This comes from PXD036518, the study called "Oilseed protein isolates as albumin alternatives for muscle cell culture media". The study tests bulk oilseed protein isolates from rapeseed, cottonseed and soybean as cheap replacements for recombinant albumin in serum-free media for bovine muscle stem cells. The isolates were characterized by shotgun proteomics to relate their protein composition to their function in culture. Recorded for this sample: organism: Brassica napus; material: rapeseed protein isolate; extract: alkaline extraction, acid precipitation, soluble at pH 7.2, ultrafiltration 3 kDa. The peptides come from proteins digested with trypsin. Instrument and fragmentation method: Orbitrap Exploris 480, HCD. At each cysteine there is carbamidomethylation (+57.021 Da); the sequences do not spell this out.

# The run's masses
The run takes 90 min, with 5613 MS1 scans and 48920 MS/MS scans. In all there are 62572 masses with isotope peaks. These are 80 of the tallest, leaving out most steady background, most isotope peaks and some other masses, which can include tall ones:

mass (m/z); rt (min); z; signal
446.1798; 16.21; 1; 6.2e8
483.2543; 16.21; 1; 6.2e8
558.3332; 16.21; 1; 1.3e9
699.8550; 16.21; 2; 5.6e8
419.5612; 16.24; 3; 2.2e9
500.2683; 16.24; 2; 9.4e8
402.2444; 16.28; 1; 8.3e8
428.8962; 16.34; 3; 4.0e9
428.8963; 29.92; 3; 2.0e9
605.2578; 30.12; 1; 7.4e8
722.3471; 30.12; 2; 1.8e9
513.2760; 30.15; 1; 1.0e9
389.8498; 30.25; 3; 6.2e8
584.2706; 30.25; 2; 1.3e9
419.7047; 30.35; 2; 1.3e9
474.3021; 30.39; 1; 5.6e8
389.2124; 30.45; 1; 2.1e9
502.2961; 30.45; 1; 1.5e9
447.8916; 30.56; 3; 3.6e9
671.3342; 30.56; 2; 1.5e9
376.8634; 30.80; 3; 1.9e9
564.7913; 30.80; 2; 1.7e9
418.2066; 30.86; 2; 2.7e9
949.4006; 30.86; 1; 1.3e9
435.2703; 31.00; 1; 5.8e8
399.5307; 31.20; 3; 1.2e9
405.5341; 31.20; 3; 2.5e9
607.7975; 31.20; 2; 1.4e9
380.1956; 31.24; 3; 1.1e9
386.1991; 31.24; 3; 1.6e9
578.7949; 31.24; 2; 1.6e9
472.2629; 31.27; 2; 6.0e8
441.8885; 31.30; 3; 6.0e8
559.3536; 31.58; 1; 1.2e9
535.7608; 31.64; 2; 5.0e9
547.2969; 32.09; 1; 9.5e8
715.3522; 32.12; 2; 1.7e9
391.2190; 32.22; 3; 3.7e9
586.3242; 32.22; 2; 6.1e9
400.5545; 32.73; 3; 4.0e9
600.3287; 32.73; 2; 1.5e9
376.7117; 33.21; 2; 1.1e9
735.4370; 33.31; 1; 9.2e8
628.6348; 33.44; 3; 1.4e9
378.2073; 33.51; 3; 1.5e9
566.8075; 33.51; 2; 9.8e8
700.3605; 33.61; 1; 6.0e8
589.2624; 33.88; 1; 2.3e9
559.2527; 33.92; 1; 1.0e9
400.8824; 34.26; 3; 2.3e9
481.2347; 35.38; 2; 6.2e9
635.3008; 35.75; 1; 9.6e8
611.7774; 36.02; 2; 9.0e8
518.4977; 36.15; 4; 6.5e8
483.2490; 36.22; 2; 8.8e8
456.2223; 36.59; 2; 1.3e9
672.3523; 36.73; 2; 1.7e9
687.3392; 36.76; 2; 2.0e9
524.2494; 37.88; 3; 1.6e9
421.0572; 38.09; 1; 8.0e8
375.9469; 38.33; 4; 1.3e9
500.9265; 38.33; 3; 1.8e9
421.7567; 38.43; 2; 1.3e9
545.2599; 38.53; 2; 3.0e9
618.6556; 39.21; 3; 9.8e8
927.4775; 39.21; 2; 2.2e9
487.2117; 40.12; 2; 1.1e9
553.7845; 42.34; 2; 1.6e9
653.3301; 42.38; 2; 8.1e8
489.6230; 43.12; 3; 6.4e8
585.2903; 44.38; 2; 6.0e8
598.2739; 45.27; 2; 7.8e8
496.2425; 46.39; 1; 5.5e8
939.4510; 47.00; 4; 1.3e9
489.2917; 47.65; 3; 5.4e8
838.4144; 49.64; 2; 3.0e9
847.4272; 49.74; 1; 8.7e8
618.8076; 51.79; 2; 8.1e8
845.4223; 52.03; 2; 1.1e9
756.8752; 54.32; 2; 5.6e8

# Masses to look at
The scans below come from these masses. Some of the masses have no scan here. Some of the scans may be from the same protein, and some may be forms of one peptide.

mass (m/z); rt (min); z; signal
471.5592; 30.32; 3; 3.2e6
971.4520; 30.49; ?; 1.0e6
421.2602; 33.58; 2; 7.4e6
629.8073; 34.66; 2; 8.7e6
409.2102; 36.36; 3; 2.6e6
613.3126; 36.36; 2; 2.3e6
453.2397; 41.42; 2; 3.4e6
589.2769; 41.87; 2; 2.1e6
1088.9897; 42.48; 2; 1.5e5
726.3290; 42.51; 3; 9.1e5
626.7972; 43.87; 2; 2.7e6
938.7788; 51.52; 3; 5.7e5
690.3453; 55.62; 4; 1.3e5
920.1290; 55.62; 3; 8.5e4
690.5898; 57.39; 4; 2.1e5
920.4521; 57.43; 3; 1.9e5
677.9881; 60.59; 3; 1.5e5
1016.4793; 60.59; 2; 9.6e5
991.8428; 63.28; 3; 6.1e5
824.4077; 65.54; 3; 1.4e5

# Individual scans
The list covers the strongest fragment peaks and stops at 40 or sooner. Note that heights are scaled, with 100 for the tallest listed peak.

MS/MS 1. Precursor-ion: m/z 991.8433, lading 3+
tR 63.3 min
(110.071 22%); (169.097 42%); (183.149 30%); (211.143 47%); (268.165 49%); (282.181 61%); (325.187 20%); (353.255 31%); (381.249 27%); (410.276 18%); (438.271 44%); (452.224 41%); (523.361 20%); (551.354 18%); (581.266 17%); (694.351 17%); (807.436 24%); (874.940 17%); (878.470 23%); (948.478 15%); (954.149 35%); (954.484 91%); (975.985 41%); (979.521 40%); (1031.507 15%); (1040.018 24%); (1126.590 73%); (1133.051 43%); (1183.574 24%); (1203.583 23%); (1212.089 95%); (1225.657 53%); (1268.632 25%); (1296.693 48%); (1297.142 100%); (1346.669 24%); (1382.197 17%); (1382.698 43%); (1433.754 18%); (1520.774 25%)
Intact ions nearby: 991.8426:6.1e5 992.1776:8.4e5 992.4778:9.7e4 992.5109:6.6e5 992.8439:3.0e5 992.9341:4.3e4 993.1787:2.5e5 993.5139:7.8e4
Suggested sequence: IPAVGLGTWQSGSQASHAVFTALLEGGYR - very strong, 99%
From: NADP-dependent oxidoreductase domain-containing protein (HID58_008082, A0ABQ8DNM9)
Labelled peaks: 452.224 = y4 | 581.266 = y5 | 694.351 = y6 | 807.436 = y7 | 878.470 = y8 | 979.521 = y9 | 1126.590 = y10 | 1225.657 = y11 | 1296.693 = y12 | 1433.754 = y13 | 1520.774 = y14 | 975.985 = y19++ | 1040.018 = y20++ | 1133.051 = y21++ | 1183.574 = y22++ | 1212.089 = y23++ | 1268.632 = y24++ | 1297.142 = y25++ | 1346.669 = y26++ | 1382.197 = y27++ | 954.149 = y28+++ | 211.143 = b2 | 282.181 = b3 | 381.249 = b4 | 438.271 = b5 | 551.354 = b6 | 1382.698 = b14 | 874.940 = b18++ | 1031.507 = y20-NH3++ | 1203.583 = y23-NH3++ | 183.149 = a2 | 353.255 = a4 | 410.276 = a5 | 523.361 = a6 | 169.097 = int(PA) | 268.165 = int(PAV) | 325.187 = int(PAVG) | 110.071 = Imm-H | 954.484 = y28+++ iso1

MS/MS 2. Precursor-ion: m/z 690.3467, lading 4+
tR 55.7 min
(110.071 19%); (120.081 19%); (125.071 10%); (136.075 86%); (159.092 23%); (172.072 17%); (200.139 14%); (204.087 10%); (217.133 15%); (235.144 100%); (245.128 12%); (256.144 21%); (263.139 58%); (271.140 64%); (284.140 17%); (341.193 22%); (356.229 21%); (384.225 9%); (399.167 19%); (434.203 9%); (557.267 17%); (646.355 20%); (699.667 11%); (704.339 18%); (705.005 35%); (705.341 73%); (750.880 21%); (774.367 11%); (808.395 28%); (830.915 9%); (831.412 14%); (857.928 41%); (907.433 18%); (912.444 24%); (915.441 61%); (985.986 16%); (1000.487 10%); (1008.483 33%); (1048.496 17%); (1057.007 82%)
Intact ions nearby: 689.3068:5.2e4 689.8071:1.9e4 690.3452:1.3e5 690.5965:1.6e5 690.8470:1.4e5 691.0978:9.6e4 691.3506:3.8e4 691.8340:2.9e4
Suggested sequence: VYVGNLPWDVDNGRLEQVFSEHGK - strong, 90%
From: RRM domain-containing protein (HID58_001451, A0ABQ8EJL5)
Labelled peaks: 341.193 = y3 | 557.267 = y5 | 704.339 = y6 | 750.880 = y13++ | 808.395 = y14++ | 857.928 = y15++ | 915.441 = y16++ | 1008.483 = y17++ | 1057.007 = y18++ | 705.005 = y18+++ | 263.139 = b2 | 646.355 = b6 | 1048.496 = y18-NH3++ | 245.128 = b2-H2O | 235.144 = a2 | 172.072 = int(GN) | 256.144 = int(PW-CO) | 271.140 = int(VGN) | 284.140 = int(PW) | 384.225 = int(VGNL) | 399.167 = int(PWD) | 434.203 = int(YVGN) | 110.071 = Imm-H | 120.081 = Imm-F | 136.075 = Imm-Y | 159.092 = Imm-W | 705.341 = y18+++ iso1

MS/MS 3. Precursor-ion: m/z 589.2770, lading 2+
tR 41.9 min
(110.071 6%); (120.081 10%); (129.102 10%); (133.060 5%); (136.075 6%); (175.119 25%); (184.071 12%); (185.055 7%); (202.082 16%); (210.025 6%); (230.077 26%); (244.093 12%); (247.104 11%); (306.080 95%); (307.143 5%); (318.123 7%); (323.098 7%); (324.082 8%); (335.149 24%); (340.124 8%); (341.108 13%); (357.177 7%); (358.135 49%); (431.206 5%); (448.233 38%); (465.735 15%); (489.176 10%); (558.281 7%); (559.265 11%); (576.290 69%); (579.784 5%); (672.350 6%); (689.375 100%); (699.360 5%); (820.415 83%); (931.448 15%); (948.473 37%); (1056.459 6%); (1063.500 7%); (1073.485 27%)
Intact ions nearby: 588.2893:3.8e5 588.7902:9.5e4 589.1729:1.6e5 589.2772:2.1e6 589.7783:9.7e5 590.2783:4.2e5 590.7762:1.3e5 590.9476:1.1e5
Suggested sequence: NDQMLQLCR - very strong, 99%
From: NADP-dependent oxidoreductase domain-containing protein (HID58_008082, A0ABQ8DNM9)
Labelled peaks: 175.119 = y1 | 335.149 = y2 | 448.233 = y3 | 576.290 = y4 | 689.375 = y5 | 820.415 = y6 | 948.473 = y7 | 1063.500 = y8 | 230.077 = b2 | 358.135 = b3 | 489.176 = b4 | 318.123 = y2-NH3 | 431.206 = y3-NH3 | 558.281 = y4-H2O | 559.265 = y4-NH3 | 672.350 = y5-NH3 | 931.448 = y7-NH3 | 340.124 = b3-H2O | 341.108 = b3-NH3 | 202.082 = a2 | 244.093 = int(DQ)

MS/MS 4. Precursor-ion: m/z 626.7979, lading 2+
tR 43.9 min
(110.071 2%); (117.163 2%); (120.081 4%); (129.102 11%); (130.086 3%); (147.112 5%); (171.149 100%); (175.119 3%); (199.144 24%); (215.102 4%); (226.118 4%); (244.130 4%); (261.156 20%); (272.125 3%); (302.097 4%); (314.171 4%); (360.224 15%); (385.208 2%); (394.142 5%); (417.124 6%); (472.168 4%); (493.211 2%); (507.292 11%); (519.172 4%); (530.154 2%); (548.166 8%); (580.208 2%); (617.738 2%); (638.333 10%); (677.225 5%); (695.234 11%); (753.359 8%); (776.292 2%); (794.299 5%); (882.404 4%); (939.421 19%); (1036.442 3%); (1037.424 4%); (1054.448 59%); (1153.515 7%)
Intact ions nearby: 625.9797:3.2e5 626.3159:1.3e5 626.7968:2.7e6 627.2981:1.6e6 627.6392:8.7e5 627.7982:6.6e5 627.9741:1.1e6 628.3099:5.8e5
Suggested sequence: VVDGEDMFVNK - very strong, 99%
From: NADP-dependent oxidoreductase domain-containing protein (HID58_008082, A0ABQ8DNM9)
Labelled peaks: 147.112 = y1 | 261.156 = y2 | 360.224 = y3 | 507.292 = y4 | 638.333 = y5 | 753.359 = y6 | 882.404 = y7 | 939.421 = y8 | 1054.448 = y9 | 1153.515 = y10 | 199.144 = b2 | 314.171 = b3 | 129.102 = y1-H2O | 130.086 = y1-NH3 | 244.130 = y2-NH3 | 1036.442 = y9-H2O | 1037.424 = y9-NH3 | 171.149 = a2 | 215.102 = int(VD) | 272.125 = int(VDG) | 302.097 = int(DGE) | 394.142 = int(DMF) | 417.124 = int(DGED) | 493.211 = int(DMFV) | 120.081 = Imm-F

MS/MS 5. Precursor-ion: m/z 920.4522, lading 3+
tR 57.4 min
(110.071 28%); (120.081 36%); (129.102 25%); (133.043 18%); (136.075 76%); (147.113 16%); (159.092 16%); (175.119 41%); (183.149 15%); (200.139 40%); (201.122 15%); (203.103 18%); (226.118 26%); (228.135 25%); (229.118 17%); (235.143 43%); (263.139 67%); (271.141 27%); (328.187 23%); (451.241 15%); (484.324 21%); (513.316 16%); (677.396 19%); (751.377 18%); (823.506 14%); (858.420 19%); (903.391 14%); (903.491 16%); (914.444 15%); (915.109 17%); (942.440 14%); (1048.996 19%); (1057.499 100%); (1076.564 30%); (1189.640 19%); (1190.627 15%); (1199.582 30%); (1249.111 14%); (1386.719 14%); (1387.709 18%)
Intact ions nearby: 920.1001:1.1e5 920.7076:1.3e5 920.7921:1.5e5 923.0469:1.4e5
Compared with scan 2, this peptide measures about 0.98 Da heavier. Shared peaks include that scan's b2. Shifted by that mass, divided by the ion's charge: that scan's y13++ to 751.377, y15++ to 858.420, y18++ to 1057.499.
Suggested sequence: VYVGNLPWDVDN[+0.9840]GRLEQVFSEHGK - strong, 90%
From: RRM domain-containing protein (HID58_001451, A0ABQ8EJL5)
Labelled peaks: 147.113 = y1 | 1386.719 = y12 | 751.377 = y13++ | 858.420 = y15++ | 1057.499 = y18++ | 1199.582 = y21++ | 1249.111 = y22++ | 263.139 = b2 | 129.102 = y1-H2O | 1048.996 = y18-NH3++ | 235.143 = a2 | 914.444 = parent-H2O+++ | 200.139 = int(NL-CO) | 228.135 = int(NL) | 271.141 = int(VGN) | 110.071 = Imm-H | 120.081 = Imm-F | 136.075 = Imm-Y | 159.092 = Imm-W

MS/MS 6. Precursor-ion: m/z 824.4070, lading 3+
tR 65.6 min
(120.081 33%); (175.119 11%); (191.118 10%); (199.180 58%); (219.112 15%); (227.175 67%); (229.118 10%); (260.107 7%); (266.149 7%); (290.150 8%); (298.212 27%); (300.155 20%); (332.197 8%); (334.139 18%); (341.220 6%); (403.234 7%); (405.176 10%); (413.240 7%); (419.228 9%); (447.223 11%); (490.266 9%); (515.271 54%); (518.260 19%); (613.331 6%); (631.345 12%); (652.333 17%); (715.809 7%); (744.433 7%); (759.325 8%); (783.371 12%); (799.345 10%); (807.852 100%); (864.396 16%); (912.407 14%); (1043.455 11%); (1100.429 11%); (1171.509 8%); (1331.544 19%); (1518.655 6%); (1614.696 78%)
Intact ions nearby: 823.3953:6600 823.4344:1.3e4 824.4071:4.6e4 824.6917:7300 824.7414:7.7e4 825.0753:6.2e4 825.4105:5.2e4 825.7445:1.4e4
Suggested sequence: LLAFADLIPSVCQMEMHPGWR - very strong, 99%
From: NADP-dependent oxidoreductase domain-containing protein (HID58_008082, A0ABQ8DNM9)
Labelled peaks: 175.119 = y1 | 515.271 = y4 | 652.333 = y5 | 783.371 = y6 | 912.407 = y7 | 1043.455 = y8 | 1171.509 = y9 | 1331.544 = y10 | 715.809 = y11++ | 759.325 = y12++ | 1614.696 = y13 | 807.852 = y13++ | 864.396 = y14++ | 227.175 = b2 | 298.212 = b3 | 631.345 = b6 | 744.433 = b7 | 799.345 = y13-NH3++ | 613.331 = b6-H2O | 199.180 = a2 | 191.118 = int(AF-CO) | 219.112 = int(AF) | 229.118 = int(DL) | 260.107 = int(VC) | 290.150 = int(AFA) | 300.155 = int(ADL) | 332.197 = int(LAF) | 334.139 = int(FAD) | 403.234 = int(LAFA) | 405.176 = int(AFAD) | 413.240 = int(ADLI) | 447.223 = int(FADL) | 120.081 = Imm-F

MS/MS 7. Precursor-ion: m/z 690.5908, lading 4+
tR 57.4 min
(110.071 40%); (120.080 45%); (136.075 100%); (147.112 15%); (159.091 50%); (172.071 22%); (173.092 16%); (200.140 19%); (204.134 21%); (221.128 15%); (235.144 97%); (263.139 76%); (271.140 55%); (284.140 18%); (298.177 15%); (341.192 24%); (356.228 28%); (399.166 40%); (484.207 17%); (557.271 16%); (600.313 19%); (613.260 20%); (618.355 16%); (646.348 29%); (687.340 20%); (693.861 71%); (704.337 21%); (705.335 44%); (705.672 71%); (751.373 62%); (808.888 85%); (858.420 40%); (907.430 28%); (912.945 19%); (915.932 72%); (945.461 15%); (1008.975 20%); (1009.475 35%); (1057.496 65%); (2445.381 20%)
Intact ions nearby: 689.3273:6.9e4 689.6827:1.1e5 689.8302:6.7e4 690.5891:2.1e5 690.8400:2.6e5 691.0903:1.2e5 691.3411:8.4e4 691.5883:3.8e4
The same neutral mass as scan 5, at another charge and at about the same time. Recurring here: scan 5's b2, y1, y13++, y15++ and y18++.
Suggested sequence: VYVGNLPWDVDN[+0.9840]GRLEQVFSEHGK - very strong, 98%
From: RRM domain-containing protein (HID58_001451, A0ABQ8EJL5)
Labelled peaks: 147.112 = y1 | 204.134 = y2 | 341.192 = y3 | 557.271 = y5 | 704.337 = y6 | 693.861 = y12++ | 751.373 = y13++ | 808.888 = y14++ | 858.420 = y15++ | 915.932 = y16++ | 1008.975 = y17++ | 1057.496 = y18++ | 705.335 = y18+++ | 263.139 = b2 | 646.348 = b6 | 907.430 = y16-NH3++ | 235.144 = a2 | 172.071 = int(GN) | 271.140 = int(VGN) | 284.140 = int(PW) | 399.166 = int(PWD) | 613.260 = int(PWDVD) | 110.071 = Imm-H | 120.080 = Imm-F | 136.075 = Imm-Y | 159.091 = Imm-W | 705.672 = y18+++ iso1 | 1009.475 = y17++ iso1

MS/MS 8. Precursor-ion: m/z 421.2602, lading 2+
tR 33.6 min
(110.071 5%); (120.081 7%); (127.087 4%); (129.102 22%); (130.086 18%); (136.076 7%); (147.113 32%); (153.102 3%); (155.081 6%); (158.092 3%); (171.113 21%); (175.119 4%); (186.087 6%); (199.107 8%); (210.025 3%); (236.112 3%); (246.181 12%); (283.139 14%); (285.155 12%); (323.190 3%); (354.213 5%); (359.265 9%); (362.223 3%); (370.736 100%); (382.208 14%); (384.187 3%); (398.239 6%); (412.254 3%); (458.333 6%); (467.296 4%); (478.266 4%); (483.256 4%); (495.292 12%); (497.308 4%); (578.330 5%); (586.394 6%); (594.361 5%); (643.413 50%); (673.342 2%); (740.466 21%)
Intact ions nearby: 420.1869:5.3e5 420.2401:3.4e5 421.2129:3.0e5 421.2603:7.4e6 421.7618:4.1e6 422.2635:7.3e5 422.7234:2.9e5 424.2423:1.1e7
Suggested sequence: TPGQVLVK - very strong, 99%
From: NADP-dependent oxidoreductase domain-containing protein (HID58_008082, A0ABQ8DNM9)
Labelled peaks: 147.113 = y1 | 246.181 = y2 | 359.265 = y3 | 458.333 = y4 | 586.394 = y5 | 643.413 = y6 | 740.466 = y7 | 370.736 = y7++ | 199.107 = b2 | 384.187 = b4 | 483.256 = b5 | 129.102 = y1-H2O | 130.086 = y1-NH3 | 362.223 = y7-NH3++ | 578.330 = b6-H2O | 171.113 = a2 | 412.254 = parent-H2O++ | 127.087 = int(PG-CO) | 155.081 = int(PG) | 158.092 = int(GQ-CO) | 186.087 = int(GQ) | 283.139 = int(PGQ) | 285.155 = int(GQV) | 382.208 = int(PGQV) | 398.239 = int(GQVL) | 495.292 = int(PGQVL) | 594.361 = int(PGQVLV)

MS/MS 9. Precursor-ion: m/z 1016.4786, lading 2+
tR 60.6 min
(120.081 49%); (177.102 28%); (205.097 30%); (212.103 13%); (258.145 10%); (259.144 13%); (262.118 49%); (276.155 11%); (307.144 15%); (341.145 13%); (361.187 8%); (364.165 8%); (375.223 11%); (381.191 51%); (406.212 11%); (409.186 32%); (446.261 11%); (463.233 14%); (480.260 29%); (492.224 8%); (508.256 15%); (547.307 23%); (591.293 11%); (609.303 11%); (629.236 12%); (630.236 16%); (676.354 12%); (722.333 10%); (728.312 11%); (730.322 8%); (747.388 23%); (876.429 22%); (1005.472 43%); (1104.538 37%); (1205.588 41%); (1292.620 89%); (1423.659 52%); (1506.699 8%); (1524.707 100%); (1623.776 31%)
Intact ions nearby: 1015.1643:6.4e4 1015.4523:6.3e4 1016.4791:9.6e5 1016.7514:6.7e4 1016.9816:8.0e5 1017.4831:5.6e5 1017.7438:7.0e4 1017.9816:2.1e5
Suggested sequence: GFGFVTMSTVEEAETAVEK - very strong, 99%
From: RRM domain-containing protein (HID58_001451, A0ABQ8EJL5)
Labelled peaks: 276.155 = y2 | 375.223 = y3 | 446.261 = y4 | 547.307 = y5 | 676.354 = y6 | 747.388 = y7 | 876.429 = y8 | 1005.472 = y9 | 1104.538 = y10 | 1205.588 = y11 | 1292.620 = y12 | 1423.659 = y13 | 1524.707 = y14 | 1623.776 = y15 | 205.097 = b2 | 262.118 = b3 | 409.186 = b4 | 508.256 = b5 | 609.303 = b6 | 258.145 = y2-H2O | 1506.699 = y14-H2O | 591.293 = b6-H2O | 722.333 = b7-H2O | 177.102 = a2 | 381.191 = a4 | 480.260 = a5 | 120.081 = Imm-F

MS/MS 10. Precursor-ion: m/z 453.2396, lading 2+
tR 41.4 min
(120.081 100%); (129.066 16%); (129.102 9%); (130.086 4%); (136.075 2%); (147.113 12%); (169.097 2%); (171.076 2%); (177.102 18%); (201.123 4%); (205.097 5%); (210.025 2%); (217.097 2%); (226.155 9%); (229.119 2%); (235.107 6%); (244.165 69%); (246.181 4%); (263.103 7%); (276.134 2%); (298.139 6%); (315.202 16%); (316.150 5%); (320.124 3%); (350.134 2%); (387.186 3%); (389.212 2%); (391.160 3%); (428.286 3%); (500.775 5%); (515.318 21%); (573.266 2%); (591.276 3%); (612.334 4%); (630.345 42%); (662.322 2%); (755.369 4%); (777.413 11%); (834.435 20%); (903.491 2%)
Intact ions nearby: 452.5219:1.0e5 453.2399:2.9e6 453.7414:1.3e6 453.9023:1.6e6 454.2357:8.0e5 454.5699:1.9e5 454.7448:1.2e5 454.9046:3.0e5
Suggested sequence: AGFDSLAPK - very strong, 99%
From: hypothetical protein (DARMORV10_A01P01670.1, A0A816XGG3)
Labelled peaks: 147.113 = y1 | 244.165 = y2 | 315.202 = y3 | 428.286 = y4 | 515.318 = y5 | 630.345 = y6 | 777.413 = y7 | 389.212 = y7++ | 834.435 = y8 | 129.066 = b2 | 276.134 = b3 | 391.160 = b4 | 591.276 = b6 | 129.102 = y1-H2O | 130.086 = y1-NH3 | 226.155 = y2-H2O | 612.334 = y6-H2O | 573.266 = b6-H2O | 169.097 = int(AP) | 177.102 = int(GF-CO) | 201.123 = int(SL) | 205.097 = int(GF) | 235.107 = int(FD-CO) | 263.103 = int(FD) | 298.139 = int(DSL-H2O) | 316.150 = int(DSL) | 320.124 = int(GFD) | 350.134 = int(FDS) | 387.186 = int(DSLA) | 120.081 = Imm-F

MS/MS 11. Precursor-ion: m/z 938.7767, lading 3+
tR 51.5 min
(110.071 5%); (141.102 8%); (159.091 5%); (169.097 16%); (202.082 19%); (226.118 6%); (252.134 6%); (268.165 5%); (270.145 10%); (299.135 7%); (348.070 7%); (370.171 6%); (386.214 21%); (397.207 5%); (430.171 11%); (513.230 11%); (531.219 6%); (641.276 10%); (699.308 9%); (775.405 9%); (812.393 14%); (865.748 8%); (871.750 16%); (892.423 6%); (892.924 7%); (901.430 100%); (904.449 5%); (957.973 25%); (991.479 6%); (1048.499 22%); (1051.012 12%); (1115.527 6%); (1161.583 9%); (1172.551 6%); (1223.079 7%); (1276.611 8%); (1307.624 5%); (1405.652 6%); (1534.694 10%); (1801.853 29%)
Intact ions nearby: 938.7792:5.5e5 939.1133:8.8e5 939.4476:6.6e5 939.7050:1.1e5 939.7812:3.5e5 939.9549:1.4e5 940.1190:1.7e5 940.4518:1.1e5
Suggested sequence: SNPATNEWIPAVEEDLGSESSSKPNR - very strong, 99%
From: hypothetical protein (DARMORV10_A01P01670.1, A0A816XGG3)
Labelled peaks: 386.214 = y3 | 775.405 = y7 | 904.449 = y8 | 991.479 = y9 | 1048.499 = y10 | 1161.583 = y11 | 1276.611 = y12 | 1405.652 = y13 | 1534.694 = y14 | 1801.853 = y17 | 901.430 = y17++ | 957.973 = y18++ | 1051.012 = y19++ | 1115.527 = y20++ | 1172.551 = y21++ | 1223.079 = y22++ | 871.750 = y24+++ | 202.082 = b2 | 299.135 = b3 | 370.171 = b4 | 892.423 = y17-H2O++ | 892.924 = y17-NH3++ | 141.102 = int(PA-CO) | 169.097 = int(PA) | 252.134 = int(PAT-H2O) | 268.165 = int(PAV) | 270.145 = int(PAT) | 397.207 = int(PAVE) | 430.171 = int(NEW) | 513.230 = int(PATNE) | 531.219 = int(TNEW) | 641.276 = int(PAVEED) | 699.308 = int(PATNEW) | 159.091 = Imm-W

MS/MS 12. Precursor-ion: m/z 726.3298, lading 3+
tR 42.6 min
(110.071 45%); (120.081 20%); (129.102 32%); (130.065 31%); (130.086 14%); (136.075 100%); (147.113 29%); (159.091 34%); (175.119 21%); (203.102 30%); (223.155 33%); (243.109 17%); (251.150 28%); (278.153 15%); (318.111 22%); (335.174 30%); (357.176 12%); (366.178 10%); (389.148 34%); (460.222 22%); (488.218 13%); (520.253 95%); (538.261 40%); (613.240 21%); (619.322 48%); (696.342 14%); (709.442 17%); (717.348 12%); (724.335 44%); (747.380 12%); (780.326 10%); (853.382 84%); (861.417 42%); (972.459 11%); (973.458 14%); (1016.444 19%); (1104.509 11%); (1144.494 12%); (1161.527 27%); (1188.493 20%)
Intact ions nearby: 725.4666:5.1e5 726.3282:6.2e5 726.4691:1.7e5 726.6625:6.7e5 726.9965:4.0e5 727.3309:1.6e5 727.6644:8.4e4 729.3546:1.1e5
Suggested sequence: HIDTAWEYGDQNQVGQGMK - very strong, 99%
From: NADP-dependent oxidoreductase domain-containing protein (HID58_008082, A0ABQ8DNM9)
Labelled peaks: 147.113 = y1 | 278.153 = y2 | 335.174 = y3 | 520.253 = y5 | 619.322 = y6 | 747.380 = y7 | 861.417 = y8 | 1104.509 = y10 | 1161.527 = y11 | 251.150 = b2 | 366.178 = b3 | 538.261 = b5 | 724.335 = b6 | 853.382 = b7 | 1016.444 = b8 | 1188.493 = b10 | 129.102 = y1-H2O | 130.086 = y1-NH3 | 972.459 = y9-NH3 | 1144.494 = y11-NH3 | 223.155 = a2 | 696.342 = a6 | 243.109 = int(QN) | 110.071 = Imm-H | 136.075 = Imm-Y | 159.091 = Imm-W

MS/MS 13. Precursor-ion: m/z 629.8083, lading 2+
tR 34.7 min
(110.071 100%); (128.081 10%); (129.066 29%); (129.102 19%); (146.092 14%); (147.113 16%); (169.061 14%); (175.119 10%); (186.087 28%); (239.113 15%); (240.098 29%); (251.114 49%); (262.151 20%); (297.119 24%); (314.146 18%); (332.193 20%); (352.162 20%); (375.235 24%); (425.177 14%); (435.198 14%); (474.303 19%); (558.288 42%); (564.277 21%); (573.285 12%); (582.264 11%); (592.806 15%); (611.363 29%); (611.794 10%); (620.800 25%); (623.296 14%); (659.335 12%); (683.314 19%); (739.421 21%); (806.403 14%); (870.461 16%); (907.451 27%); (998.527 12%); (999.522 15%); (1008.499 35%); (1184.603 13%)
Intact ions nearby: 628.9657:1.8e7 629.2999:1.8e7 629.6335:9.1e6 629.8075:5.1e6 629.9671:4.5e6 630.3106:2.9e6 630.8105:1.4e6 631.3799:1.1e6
Suggested sequence: [+42.0106]-AHTTFTPEGQK - very strong, 99%
From: NADP-dependent oxidoreductase domain-containing protein (HID58_008082, A0ABQ8DNM9)
Labelled peaks: 147.113 = y1 | 332.193 = y3 | 558.288 = y5 | 659.335 = y6 | 806.403 = y7 | 907.451 = y8 | 1008.499 = y9 | 573.285 = y10++ | 251.114 = b2 | 352.162 = b3 | 129.102 = y1-H2O | 564.277 = y10-H2O++ | 435.198 = b4-H2O | 582.264 = b5-H2O | 683.314 = b6-H2O | 620.800 = parent-H2O++ | 186.087 = int(GQ) | 239.113 = int(HT) | 110.071 = Imm-H

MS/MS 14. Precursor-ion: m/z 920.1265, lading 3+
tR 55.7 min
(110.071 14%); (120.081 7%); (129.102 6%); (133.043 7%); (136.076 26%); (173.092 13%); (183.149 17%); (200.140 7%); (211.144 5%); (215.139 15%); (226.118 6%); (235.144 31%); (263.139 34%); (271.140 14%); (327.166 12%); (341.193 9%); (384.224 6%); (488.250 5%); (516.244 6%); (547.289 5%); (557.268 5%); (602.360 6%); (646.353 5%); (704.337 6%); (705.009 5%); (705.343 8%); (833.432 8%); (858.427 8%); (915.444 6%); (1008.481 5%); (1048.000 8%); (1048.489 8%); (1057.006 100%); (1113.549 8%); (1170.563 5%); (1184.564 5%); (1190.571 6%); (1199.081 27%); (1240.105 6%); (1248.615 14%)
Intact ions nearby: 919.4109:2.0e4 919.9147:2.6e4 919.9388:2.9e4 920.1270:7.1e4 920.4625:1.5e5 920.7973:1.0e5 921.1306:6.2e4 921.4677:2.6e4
Same neutral mass as scan 2, at another charge and at about the same time. The peaks in common include scan 2's b2, b6, y3, y5, y6, y16++, y17++ and y18++.
Suggested sequence: VYVGNLPWDVDNGRLEQVFSEHGK - strong, 90%
From: RRM domain-containing protein (HID58_001451, A0ABQ8EJL5)
Labelled peaks: 341.193 = y3 | 557.268 = y5 | 704.337 = y6 | 915.444 = y16++ | 1008.481 = y17++ | 1057.006 = y18++ | 1113.549 = y19++ | 1170.563 = y20++ | 1199.081 = y21++ | 1248.615 = y22++ | 263.139 = b2 | 646.353 = b6 | 129.102 = y1-H2O | 1048.000 = y18-H2O++ | 1048.489 = y18-NH3++ | 1190.571 = y21-NH3++ | 1240.105 = y22-NH3++ | 516.244 = b5-NH3 | 235.144 = a2 | 183.149 = int(LP-CO) | 211.144 = int(LP) | 271.140 = int(VGN) | 384.224 = int(VGNL) | 110.071 = Imm-H | 120.081 = Imm-F | 136.076 = Imm-Y

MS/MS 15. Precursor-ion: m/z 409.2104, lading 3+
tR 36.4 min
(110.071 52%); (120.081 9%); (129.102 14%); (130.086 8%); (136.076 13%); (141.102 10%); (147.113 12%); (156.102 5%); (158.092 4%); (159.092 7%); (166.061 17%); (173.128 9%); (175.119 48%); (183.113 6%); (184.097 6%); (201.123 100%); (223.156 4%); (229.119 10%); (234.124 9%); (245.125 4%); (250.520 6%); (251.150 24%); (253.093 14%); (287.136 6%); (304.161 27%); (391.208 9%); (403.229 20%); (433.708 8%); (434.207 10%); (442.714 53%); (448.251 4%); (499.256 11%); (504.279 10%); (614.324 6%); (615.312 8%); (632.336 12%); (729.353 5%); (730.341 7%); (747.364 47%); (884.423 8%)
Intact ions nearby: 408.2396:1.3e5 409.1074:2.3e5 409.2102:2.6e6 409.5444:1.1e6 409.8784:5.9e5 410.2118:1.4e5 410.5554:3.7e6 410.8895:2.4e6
Suggested sequence: DLIHDQTVER - very strong, 99%
From: NADP-dependent oxidoreductase domain-containing protein (HID58_008082, A0ABQ8DNM9)
Labelled peaks: 175.119 = y1 | 304.161 = y2 | 403.229 = y3 | 504.279 = y4 | 632.336 = y5 | 747.364 = y6 | 884.423 = y7 | 442.714 = y7++ | 499.256 = y8++ | 229.119 = b2 | 158.092 = y1-NH3 | 287.136 = y2-NH3 | 614.324 = y5-H2O | 615.312 = y5-NH3 | 729.353 = y6-H2O | 730.341 = y6-NH3 | 433.708 = y7-H2O++ | 201.123 = a2 | 223.156 = int(IH-CO) | 251.150 = int(IH) | 253.093 = int(HD) | 110.071 = Imm-H

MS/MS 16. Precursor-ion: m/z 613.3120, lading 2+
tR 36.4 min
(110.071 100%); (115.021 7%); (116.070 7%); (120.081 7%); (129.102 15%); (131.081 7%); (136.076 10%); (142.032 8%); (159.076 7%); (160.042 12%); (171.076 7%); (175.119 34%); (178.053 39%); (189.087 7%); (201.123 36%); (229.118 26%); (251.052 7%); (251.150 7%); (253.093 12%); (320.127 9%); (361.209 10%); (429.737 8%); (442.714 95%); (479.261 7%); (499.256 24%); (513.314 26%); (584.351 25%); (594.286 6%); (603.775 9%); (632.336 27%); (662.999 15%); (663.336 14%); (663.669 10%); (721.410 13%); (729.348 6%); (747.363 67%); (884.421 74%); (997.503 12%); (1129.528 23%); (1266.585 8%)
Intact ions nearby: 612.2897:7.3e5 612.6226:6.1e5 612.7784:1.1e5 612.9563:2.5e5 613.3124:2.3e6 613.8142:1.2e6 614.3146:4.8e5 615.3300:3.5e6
Same neutral mass as scan 15, in a different charge state and at about the same time. Shared peaks include that scan's b2, y1, y5, y6, y7, y7++ and y8++.
Suggested sequence: DLIHDQTVER - very strong, 99%
From: NADP-dependent oxidoreductase domain-containing protein (HID58_008082, A0ABQ8DNM9)
Labelled peaks: 175.119 = y1 | 632.336 = y5 | 747.363 = y6 | 884.421 = y7 | 442.714 = y7++ | 997.503 = y8 | 499.256 = y8++ | 229.118 = b2 | 479.261 = b4 | 594.286 = b5 | 729.348 = y6-H2O | 201.123 = a2 | 251.150 = int(IH) | 253.093 = int(HD) | 110.071 = Imm-H

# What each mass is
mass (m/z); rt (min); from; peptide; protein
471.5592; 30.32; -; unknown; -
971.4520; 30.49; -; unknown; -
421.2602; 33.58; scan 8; TPGQVLVK; NADP-dependent oxidoreductase domain-containing protein (A0ABQ8DNM9)
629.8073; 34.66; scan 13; [+42.0106]-AHTTFTPEGQK; NADP-dependent oxidoreductase domain-containing protein (A0ABQ8DNM9)
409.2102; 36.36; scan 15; DLIHDQTVER; NADP-dependent oxidoreductase domain-containing protein (A0ABQ8DNM9)
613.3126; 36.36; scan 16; DLIHDQTVER; NADP-dependent oxidoreductase domain-containing protein (A0ABQ8DNM9)
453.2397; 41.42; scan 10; AGFDSLAPK; hypothetical protein (A0A816XGG3)
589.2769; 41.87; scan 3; NDQMLQLCR; NADP-dependent oxidoreductase domain-containing protein (A0ABQ8DNM9)
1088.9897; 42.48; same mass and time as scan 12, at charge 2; HIDTAWEYGDQNQVGQGMK; NADP-dependent oxidoreductase domain-containing protein (A0ABQ8DNM9)
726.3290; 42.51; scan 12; HIDTAWEYGDQNQVGQGMK; NADP-dependent oxidoreductase domain-containing protein (A0ABQ8DNM9)
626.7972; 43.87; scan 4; VVDGEDMFVNK; NADP-dependent oxidoreductase domain-containing protein (A0ABQ8DNM9)
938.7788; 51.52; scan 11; SNPATNEWIPAVEEDLGSESSSKPNR; hypothetical protein (A0A816XGG3)
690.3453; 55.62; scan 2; VYVGNLPWDVDNGRLEQVFSEHGK; RRM domain-containing protein (A0ABQ8EJL5)
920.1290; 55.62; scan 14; VYVGNLPWDVDNGRLEQVFSEHGK; RRM domain-containing protein (A0ABQ8EJL5)
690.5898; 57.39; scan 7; VYVGNLPWDVDN[+0.9840]GRLEQVFSEHGK; RRM domain-containing protein (A0ABQ8EJL5)
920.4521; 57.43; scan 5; VYVGNLPWDVDN[+0.9840]GRLEQVFSEHGK; RRM domain-containing protein (A0ABQ8EJL5)
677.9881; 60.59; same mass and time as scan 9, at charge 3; GFGFVTMSTVEEAETAVEK; RRM domain-containing protein (A0ABQ8EJL5)
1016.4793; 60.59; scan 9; GFGFVTMSTVEEAETAVEK; RRM domain-containing protein (A0ABQ8EJL5)
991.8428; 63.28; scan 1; IPAVGLGTWQSGSQASHAVFTALLEGGYR; NADP-dependent oxidoreductase domain-containing protein (A0ABQ8DNM9)
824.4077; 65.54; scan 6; LLAFADLIPSVCQMEMHPGWR; NADP-dependent oxidoreductase domain-containing protein (A0ABQ8DNM9)

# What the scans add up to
- Scans 1, 3, 4, 6, 8, 12, 13, 15 and 16: 8 peptides of NADP-dependent oxidoreductase domain-containing protein (HID58_008082, A0ABQ8DNM9). These scans cover residues 2-12, 24-71, 176-205, 225-234, 242-249 and 296-306 of its 322 residues.
- Scans 2, 5, 7, 9 and 14: 2 peptides of RRM domain-containing protein (HID58_001451, A0ABQ8EJL5). These scans cover residues 215-233 and 269-292 of its 350 residues.
- Scans 10 and 11: 2 peptides of hypothetical protein (DARMORV10_A01P01670.1, A0A816XGG3). These scans cover residues 122-130 and 238-263 of its 267 residues.